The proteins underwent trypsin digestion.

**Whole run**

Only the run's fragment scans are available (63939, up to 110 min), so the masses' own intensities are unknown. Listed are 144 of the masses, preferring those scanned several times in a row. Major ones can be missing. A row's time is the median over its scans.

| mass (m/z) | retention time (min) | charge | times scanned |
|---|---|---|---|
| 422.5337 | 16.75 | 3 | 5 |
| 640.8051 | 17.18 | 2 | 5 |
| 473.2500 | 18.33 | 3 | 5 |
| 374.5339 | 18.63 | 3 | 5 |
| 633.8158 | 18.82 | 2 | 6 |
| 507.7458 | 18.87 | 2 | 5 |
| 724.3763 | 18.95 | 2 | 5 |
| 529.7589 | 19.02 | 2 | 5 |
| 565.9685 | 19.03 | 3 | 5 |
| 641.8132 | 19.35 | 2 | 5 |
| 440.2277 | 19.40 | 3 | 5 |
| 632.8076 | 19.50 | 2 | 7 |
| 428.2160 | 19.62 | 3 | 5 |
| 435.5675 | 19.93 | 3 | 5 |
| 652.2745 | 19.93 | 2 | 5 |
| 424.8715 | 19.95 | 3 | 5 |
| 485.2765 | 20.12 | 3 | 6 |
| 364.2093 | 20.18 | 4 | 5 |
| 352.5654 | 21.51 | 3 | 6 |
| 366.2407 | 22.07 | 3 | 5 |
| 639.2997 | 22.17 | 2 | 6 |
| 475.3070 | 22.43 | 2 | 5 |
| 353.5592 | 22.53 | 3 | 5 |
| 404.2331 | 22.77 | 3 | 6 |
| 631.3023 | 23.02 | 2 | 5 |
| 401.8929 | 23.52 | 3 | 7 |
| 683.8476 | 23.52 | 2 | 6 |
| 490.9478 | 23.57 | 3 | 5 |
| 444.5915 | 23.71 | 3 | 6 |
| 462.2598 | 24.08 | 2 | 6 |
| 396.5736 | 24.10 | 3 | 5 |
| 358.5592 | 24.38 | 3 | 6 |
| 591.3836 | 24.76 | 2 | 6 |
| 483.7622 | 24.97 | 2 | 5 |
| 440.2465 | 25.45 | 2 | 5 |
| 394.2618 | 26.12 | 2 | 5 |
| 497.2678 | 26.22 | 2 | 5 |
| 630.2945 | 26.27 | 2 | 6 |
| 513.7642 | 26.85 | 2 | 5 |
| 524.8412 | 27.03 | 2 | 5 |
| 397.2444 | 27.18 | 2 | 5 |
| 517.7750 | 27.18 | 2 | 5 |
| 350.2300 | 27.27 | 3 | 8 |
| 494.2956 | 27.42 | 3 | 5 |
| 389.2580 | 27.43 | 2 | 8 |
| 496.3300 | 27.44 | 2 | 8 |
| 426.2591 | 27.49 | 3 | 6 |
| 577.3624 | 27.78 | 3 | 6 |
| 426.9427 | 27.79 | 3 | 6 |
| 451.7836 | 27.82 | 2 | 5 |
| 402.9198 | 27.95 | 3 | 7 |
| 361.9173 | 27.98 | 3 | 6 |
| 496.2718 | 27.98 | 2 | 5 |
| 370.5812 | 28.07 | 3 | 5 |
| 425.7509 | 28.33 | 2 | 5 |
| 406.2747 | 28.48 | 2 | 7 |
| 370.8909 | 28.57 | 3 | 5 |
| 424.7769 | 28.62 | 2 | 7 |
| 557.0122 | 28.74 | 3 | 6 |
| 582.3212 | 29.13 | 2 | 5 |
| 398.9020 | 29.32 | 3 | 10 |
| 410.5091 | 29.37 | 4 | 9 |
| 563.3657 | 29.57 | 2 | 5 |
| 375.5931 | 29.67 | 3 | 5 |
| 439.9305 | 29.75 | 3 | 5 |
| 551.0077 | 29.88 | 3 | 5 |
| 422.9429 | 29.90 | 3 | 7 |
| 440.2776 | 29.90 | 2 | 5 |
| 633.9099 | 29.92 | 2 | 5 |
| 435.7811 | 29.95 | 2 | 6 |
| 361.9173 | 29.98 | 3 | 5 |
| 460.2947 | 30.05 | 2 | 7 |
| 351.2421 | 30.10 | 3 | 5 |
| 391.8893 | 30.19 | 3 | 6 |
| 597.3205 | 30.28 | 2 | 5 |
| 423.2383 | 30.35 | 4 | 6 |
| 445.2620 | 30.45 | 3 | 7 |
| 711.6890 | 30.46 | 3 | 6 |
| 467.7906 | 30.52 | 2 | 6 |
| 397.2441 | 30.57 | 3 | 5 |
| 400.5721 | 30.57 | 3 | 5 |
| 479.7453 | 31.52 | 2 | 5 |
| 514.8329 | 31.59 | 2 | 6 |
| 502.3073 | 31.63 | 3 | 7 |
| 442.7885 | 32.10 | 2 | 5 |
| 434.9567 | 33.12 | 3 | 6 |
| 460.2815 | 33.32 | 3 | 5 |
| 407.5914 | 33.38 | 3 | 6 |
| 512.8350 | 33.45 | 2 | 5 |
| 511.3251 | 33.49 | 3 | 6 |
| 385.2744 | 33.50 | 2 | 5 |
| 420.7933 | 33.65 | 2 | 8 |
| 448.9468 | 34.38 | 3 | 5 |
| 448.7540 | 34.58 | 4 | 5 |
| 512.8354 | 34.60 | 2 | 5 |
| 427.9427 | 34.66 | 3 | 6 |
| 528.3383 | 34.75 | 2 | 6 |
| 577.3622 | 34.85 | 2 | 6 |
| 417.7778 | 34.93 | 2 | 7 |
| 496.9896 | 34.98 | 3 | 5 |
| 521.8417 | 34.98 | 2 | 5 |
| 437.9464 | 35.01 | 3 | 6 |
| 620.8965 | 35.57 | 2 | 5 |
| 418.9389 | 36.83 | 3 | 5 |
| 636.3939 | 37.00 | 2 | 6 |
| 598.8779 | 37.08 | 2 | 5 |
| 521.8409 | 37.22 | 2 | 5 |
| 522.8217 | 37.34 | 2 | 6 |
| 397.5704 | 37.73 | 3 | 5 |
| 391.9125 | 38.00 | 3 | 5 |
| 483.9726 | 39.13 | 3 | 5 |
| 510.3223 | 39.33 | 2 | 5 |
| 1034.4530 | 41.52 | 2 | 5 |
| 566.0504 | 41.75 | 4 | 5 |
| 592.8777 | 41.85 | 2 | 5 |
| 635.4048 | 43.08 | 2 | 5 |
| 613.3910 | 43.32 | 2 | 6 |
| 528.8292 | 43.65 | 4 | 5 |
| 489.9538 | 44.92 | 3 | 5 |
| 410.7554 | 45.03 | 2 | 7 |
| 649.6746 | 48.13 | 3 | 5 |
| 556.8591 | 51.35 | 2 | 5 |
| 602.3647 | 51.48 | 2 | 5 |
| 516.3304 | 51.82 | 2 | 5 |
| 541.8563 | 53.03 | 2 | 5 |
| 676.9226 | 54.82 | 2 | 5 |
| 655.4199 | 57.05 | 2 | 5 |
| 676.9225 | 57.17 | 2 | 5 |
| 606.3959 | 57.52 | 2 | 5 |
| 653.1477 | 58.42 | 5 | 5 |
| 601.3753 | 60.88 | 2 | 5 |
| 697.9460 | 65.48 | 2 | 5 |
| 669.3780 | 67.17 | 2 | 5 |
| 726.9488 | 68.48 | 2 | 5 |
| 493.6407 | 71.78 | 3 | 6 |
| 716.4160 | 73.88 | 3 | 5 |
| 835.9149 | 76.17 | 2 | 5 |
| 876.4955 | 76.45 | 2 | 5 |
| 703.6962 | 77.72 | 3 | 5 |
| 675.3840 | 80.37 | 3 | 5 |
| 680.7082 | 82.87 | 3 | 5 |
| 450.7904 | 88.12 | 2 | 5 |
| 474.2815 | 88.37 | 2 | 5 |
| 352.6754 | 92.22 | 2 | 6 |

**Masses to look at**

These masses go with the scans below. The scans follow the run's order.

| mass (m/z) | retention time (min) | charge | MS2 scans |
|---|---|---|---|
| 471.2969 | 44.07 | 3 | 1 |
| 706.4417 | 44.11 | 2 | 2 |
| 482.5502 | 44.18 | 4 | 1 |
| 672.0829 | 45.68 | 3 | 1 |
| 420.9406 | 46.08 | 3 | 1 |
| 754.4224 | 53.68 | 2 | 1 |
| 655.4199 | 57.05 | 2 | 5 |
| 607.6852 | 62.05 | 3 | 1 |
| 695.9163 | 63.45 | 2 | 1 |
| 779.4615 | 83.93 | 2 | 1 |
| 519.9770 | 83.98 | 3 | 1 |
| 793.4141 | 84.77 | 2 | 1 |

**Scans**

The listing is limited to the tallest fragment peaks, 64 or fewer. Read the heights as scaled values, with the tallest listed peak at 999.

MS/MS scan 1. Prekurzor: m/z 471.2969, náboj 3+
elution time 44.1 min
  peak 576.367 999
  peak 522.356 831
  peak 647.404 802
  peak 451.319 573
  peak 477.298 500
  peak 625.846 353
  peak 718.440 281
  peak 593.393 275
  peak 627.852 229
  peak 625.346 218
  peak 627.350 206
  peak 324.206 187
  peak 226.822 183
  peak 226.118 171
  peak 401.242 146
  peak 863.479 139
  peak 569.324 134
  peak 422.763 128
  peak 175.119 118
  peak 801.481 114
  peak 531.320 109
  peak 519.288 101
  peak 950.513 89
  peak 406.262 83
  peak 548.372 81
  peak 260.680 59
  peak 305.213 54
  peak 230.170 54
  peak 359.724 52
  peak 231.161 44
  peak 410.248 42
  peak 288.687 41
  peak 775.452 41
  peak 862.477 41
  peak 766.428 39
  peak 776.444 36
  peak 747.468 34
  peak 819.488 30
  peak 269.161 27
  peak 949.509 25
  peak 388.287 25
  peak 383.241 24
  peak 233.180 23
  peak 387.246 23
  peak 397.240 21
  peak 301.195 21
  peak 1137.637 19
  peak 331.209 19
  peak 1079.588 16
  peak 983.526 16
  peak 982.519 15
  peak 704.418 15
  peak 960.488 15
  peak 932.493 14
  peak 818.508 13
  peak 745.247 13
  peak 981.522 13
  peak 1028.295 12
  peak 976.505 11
Leading candidate: (tmtpro)-TAVAATAAK(tmtpro)
How sure: 99%
Ions assigned: 576.367 is b3, 522.356 is y2, 647.404 is b4, 451.319 is y1, 477.298 is b2, 718.440 is b5, 593.393 is y3, 801.481 is b6-H2O, 406.262 is b1, 548.372 is a3, 305.213 is tag ion, 410.248 is y6-NH3 2+, 288.687 is y3-NH3 2+, 747.468 is y5-H2O, 819.488 is b6, 383.241 is y5 2+, 818.508 is y6-H2O
Likely also present: (tmtpro)-RSPFVTSGVR [z=3] - 175.119 is y1, 331.209 is y3, 519.288 is y5, 862.477 is y8, 949.509 is y9

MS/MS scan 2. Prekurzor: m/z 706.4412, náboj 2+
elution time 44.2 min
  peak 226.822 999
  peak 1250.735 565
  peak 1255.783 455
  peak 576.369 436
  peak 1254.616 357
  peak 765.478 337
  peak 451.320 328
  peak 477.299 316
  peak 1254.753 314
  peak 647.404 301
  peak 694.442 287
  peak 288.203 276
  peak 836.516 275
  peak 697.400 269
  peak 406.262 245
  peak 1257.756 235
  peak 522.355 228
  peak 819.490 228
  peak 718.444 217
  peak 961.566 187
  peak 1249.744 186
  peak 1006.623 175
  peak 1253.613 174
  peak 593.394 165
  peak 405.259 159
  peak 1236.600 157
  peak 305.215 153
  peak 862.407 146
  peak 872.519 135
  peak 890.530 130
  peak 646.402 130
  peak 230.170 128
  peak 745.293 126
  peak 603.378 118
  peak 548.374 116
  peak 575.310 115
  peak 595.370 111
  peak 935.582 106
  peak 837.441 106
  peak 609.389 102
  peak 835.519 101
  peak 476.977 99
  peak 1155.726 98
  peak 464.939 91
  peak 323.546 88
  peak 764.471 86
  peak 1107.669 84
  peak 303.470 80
The same neutral mass as scan 1, at another charge and at about the same time. Shared peaks include scan 1's b2, b3, b4, b5, b6, y1, y2 and y3.
Leading candidate: (tmtpro)-TAVAATAAK(tmtpro)
How sure: 99%
Ions assigned: 576.369 is b3, 765.478 is y5, 451.320 is y1, 477.299 is b2, 647.404 is b4, 694.442 is y4, 836.516 is y6, 406.262 is b1, 522.355 is y2, 819.490 is b6, 718.444 is b5, 961.566 is b8, 1006.623 is y8, 593.394 is y3, 305.215 is tag ion, 872.519 is b7-H2O, 890.530 is b7, 548.374 is a3, 935.582 is y7

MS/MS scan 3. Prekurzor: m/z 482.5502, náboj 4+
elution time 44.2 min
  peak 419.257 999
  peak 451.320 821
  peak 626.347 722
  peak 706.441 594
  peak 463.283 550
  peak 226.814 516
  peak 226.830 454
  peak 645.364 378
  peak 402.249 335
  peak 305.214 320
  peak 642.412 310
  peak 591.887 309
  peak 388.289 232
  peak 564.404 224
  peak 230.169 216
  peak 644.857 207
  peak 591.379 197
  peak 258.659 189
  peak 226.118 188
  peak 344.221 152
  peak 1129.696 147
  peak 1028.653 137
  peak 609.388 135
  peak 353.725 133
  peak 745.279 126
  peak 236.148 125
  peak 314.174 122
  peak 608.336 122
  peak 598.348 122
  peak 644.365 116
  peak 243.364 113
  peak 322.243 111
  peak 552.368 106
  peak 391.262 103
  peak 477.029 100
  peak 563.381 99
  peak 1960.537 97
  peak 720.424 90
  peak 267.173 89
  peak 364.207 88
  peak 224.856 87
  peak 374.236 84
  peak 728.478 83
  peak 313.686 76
Leading candidate: (tmtpro)-NPQTGK(tmtpro)EIK(tmtpro)
How sure: 99%
Ions assigned: 419.257 is b1, 451.320 is y1, 706.441 is y7 2+, 305.214 is tag ion, 642.412 is y6 2+, 591.887 is y5 2+, 564.404 is y2, 591.379 is TGK(tmtpro) internal, 226.118 is PQ internal, 353.725 is y7 4+, 644.365 is b3, 391.262 is a1, 563.381 is y4 2+, 720.424 is TGK(tmtpro)E internal

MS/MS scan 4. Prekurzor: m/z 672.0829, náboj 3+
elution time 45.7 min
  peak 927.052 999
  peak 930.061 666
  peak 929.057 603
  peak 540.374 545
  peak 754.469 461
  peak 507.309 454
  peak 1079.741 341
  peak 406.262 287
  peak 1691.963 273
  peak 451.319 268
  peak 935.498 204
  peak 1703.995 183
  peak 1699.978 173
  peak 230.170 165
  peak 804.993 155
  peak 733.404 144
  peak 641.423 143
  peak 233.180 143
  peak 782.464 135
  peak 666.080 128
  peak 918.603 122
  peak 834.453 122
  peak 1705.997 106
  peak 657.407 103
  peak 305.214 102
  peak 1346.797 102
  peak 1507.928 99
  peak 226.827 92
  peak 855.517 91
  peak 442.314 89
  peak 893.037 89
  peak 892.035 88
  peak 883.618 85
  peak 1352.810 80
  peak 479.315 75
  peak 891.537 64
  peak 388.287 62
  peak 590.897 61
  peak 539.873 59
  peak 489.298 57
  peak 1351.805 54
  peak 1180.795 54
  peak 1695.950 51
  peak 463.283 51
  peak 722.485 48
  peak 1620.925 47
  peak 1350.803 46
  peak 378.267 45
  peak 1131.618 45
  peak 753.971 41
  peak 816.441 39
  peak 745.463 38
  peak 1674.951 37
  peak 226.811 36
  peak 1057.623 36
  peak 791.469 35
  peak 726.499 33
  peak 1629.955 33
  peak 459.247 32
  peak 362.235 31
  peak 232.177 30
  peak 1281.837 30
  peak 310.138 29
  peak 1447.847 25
Leading candidate: (tmtpro)-TTPETTPVK(tmtpro)K(tmtpro)
How sure: 99%
Ions assigned: 540.374 is y4 2+, 754.469 is y8 2+, 507.309 is b2, 1079.741 is y4, 406.262 is b1, 451.319 is y1, 935.498 is b6, 804.993 is y9 2+, 733.404 is b4, 641.423 is y6 2+, 782.464 is b9 2+, 666.080 is precursor-H2O 3+, 834.453 is b5, 305.214 is tag ion, 1507.928 is y8, 442.314 is y2 2+, 883.618 is y2, 479.315 is a2, 590.897 is y5 2+, 489.298 is b2-H2O, 1180.795 is y5, 378.267 is a1, 1131.618 is b8, 816.441 is b5-H2O, 745.463 is y8-H2O 2+, 1281.837 is y6

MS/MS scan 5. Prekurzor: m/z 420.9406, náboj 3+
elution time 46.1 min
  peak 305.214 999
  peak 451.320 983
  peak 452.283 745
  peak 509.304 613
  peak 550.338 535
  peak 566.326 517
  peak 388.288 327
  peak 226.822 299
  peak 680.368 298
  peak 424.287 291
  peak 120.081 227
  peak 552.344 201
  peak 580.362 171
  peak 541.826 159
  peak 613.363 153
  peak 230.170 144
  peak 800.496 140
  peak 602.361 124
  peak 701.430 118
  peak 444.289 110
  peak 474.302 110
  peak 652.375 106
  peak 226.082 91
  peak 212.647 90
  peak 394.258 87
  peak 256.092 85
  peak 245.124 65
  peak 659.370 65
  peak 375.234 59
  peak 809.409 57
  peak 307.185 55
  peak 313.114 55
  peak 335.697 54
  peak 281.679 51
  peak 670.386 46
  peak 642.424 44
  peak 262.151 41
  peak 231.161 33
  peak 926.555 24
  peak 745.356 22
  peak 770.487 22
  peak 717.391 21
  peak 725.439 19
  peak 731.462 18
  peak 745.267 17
Leading candidate: (tmtpro)-RVVQVLSR
How sure: 90%
Ions assigned: 305.214 is tag ion, 800.496 is y7, 602.361 is y5, 701.430 is y6, 474.302 is y4, 394.258 is b4 2+, 245.124 is y2-NH3, 375.234 is y3, 642.424 is b3-NH3, 262.151 is y2, 231.161 is b1 2+, 770.487 is b4-NH3

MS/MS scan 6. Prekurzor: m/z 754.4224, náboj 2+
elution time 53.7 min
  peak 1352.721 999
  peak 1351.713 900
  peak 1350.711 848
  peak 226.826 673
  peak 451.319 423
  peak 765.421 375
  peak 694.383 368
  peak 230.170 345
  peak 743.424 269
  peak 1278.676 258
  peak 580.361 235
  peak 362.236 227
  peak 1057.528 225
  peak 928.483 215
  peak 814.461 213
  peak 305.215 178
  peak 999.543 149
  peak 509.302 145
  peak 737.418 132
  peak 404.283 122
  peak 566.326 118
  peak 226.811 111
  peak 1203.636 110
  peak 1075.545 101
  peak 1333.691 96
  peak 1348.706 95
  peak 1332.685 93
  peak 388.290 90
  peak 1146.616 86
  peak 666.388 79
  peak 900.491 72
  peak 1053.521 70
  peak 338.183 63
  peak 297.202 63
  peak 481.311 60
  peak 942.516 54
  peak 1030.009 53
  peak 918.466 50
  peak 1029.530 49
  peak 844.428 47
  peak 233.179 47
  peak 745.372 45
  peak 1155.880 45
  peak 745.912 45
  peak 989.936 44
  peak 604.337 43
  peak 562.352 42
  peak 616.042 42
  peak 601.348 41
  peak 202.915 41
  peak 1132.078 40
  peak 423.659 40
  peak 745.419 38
Leading candidate: (tmtpro)-GFGQAYEK(tmtpro)
How sure: 99%
Ions assigned: 451.319 is y1, 765.421 is b5, 694.383 is b4, 743.424 is y3, 580.361 is y2, 362.236 is b1, 1057.528 is b7, 928.483 is b6, 814.461 is y4, 305.215 is tag ion, 999.543 is y6, 509.302 is b2, 566.326 is b3, 1146.616 is y7, 666.388 is a4, 900.491 is a6, 481.311 is a2, 942.516 is y5, 1029.530 is a7, 745.912 is precursor-NH3 2+, 562.352 is y2-H2O, 745.419 is precursor-H2O 2+

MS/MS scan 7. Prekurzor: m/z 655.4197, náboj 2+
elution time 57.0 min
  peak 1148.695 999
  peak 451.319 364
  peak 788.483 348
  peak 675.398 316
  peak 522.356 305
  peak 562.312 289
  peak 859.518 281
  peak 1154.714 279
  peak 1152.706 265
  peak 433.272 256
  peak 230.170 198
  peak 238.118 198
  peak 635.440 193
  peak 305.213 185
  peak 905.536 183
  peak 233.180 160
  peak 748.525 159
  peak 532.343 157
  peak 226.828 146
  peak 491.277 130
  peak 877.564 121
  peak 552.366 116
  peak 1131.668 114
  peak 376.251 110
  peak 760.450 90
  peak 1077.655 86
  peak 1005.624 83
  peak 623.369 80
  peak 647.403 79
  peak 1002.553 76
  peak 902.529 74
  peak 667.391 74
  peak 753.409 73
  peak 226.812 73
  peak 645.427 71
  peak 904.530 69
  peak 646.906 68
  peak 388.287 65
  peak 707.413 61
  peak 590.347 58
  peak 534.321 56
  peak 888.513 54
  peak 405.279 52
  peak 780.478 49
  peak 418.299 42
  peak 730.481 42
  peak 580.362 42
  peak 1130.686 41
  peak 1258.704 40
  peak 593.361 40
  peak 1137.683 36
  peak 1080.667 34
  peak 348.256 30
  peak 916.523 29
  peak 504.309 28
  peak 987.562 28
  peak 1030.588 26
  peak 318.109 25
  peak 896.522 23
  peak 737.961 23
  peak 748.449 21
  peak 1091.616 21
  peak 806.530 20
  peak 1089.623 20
Leading candidate: (tmtpro)-AADILAK(tmtpro)
How sure: 90%
Ions assigned: 451.319 is y1, 788.483 is b5, 675.398 is b4, 522.356 is y2, 562.312 is b3, 859.518 is b6, 635.440 is y3, 305.213 is tag ion, 748.525 is y4, 376.251 is b1, 647.403 is a4, 646.906 is precursor-NH3 2+, 534.321 is a3, 348.256 is a1

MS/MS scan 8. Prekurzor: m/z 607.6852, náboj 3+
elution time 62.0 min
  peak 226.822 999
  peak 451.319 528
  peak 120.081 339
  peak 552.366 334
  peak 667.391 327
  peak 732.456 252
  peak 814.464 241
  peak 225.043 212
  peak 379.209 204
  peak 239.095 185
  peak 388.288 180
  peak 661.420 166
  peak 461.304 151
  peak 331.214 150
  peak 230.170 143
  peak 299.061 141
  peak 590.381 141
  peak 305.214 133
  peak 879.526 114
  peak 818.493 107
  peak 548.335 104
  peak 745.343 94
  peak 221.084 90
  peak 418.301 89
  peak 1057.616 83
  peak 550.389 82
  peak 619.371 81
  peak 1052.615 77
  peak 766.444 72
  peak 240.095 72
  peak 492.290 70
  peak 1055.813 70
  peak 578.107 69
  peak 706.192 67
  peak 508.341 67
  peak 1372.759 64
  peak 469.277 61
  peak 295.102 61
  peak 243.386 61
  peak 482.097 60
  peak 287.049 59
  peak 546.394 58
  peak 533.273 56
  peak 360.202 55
Leading candidate: LK(tmtpro)DAFQFDTK(tmtpro)
How sure: 99%
Ions assigned: 451.319 is y1, 120.081 is immonium F, 552.366 is y2, 667.391 is y3, 732.456 is b4, 814.464 is y4, 661.420 is b3, 331.214 is b3 2+, 305.214 is tag ion, 879.526 is b5, 619.371 is K(tmtpro)DA internal, 766.444 is K(tmtpro)DAF internal, 546.394 is b2

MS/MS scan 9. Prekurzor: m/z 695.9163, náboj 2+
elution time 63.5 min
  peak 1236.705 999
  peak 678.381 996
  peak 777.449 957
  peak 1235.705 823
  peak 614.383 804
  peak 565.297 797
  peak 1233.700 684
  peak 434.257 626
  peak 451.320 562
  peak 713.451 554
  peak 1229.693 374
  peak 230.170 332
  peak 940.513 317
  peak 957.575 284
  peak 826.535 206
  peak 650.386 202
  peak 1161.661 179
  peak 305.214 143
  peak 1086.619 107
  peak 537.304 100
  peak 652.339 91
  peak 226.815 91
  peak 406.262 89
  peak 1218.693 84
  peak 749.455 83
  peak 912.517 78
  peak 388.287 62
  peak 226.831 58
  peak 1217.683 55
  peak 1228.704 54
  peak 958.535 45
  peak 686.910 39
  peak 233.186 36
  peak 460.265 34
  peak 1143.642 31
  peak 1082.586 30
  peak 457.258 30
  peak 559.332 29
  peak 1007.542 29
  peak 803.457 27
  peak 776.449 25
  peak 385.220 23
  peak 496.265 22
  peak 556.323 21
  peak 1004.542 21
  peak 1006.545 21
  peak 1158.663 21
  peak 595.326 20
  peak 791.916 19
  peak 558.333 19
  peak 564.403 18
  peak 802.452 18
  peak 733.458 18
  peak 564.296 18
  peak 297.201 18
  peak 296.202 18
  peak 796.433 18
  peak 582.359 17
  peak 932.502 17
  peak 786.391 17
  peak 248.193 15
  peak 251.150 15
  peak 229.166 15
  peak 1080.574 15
Leading candidate: unassigned

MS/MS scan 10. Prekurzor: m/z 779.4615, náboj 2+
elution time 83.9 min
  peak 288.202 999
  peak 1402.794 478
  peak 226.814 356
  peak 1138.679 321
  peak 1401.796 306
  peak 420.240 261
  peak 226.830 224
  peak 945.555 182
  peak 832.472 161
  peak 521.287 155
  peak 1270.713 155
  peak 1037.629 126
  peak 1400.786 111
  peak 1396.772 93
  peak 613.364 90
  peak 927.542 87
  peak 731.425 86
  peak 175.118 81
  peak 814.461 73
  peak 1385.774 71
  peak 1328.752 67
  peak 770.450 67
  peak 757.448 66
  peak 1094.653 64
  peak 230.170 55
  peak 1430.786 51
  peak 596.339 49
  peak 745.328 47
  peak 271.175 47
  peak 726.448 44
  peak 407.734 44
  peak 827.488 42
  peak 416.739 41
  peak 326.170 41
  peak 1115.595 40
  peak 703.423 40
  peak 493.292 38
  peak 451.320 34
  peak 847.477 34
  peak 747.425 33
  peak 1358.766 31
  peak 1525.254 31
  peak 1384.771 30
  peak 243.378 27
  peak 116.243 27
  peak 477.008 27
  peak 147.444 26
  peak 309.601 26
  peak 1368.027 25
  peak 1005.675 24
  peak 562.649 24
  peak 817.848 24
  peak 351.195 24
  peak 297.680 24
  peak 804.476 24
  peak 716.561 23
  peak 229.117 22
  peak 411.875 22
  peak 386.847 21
Leading candidate: (tmtpro)-DTPLTLPLDIR
How sure: 99%
Ions assigned: 288.202 is y2, 1138.679 is y10, 420.240 is b1, 945.555 is b6, 832.472 is b5, 521.287 is b2, 1270.713 is b9, 1037.629 is y9, 613.364 is y5, 927.542 is b6-H2O, 731.425 is b4, 175.118 is y1, 814.461 is b5-H2O, 770.450 is precursor-H2O 2+, 596.339 is y5-NH3, 271.175 is y2-NH3, 726.448 is y6, 827.488 is y7, 326.170 is PLD internal, 493.292 is a2, 804.476 is a5, 229.117 is LD internal

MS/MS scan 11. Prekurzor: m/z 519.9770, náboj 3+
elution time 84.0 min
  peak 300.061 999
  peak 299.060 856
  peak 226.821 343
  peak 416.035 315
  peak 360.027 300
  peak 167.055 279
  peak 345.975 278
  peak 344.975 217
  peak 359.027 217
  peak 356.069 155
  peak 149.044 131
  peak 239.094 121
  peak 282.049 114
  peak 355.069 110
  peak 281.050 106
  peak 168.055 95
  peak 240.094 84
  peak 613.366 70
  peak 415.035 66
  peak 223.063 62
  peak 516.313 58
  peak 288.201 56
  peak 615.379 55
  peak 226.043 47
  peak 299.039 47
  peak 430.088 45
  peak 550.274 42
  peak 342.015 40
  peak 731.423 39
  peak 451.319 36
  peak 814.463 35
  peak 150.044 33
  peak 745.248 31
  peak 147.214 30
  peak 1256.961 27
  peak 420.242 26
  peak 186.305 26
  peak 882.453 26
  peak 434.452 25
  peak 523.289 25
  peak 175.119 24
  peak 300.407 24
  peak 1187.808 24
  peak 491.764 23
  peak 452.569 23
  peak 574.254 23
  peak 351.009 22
Same neutral mass as scan 10, at another charge and at about the same time. Shared peaks include that scan's b1, b4, y1, y2 and y5.
Leading candidate: (tmtpro)-DTPLTLPLDIR
How sure: 90%
Ions assigned: 613.366 is y5, 516.313 is y4, 288.201 is y2, 731.423 is b4, 814.463 is b5-H2O, 420.242 is b1, 175.119 is y1

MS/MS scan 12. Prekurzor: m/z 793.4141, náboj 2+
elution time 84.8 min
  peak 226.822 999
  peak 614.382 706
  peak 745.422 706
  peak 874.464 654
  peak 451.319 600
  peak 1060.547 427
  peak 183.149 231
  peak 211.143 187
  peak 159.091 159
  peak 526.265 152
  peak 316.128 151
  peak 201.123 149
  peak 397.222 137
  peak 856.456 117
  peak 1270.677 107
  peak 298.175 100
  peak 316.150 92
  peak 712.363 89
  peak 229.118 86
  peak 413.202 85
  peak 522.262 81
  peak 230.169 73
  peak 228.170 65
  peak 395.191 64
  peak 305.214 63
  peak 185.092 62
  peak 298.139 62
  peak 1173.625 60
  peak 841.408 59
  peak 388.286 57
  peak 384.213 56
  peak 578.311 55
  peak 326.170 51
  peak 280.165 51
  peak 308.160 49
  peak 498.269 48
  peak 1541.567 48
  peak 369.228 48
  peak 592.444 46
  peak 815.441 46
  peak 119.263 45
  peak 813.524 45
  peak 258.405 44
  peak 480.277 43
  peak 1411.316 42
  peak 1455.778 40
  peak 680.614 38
Leading candidate: DLSPLWEMYK(tmtpro)
How sure: 99%
Ions assigned: 614.382 is y2, 745.422 is y3, 874.464 is y4, 451.319 is y1, 1060.547 is y5, 183.149 is PL-CO internal, 211.143 is PL internal, 159.091 is immonium W, 526.265 is PLWE internal, 316.128 is WE internal, 201.123 is a2, 397.222 is PLW internal, 856.456 is y4-H2O, 1270.677 is y7, 298.175 is LSP internal, 316.150 is b3, 712.363 is b6, 229.118 is b2, 413.202 is b4, 522.262 is y5-NH3 2+, 395.191 is b4-H2O, 305.214 is tag ion, 185.092 is SP internal, 298.139 is b3-H2O, 1173.625 is y6, 841.408 is b7, 578.311 is y6-H2O 2+, 280.165 is LSP-H2O internal

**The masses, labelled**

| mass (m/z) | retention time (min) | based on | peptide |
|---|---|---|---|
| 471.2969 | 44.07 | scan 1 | (tmtpro)-TAVAATAAK(tmtpro) |
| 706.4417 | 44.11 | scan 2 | (tmtpro)-TAVAATAAK(tmtpro) |
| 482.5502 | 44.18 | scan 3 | (tmtpro)-NPQTGK(tmtpro)EIK(tmtpro) |
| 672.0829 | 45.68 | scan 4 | (tmtpro)-TTPETTPVK(tmtpro)K(tmtpro) |
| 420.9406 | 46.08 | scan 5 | (tmtpro)-RVVQVLSR |
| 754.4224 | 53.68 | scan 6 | (tmtpro)-GFGQAYEK(tmtpro) |
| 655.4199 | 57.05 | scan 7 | (tmtpro)-AADILAK(tmtpro) |
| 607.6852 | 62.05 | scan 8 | LK(tmtpro)DAFQFDTK(tmtpro) |
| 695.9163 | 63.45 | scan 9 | no label |
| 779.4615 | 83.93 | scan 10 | (tmtpro)-DTPLTLPLDIR |
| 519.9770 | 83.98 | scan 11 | (tmtpro)-DTPLTLPLDIR |
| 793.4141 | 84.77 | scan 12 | DLSPLWEMYK(tmtpro) |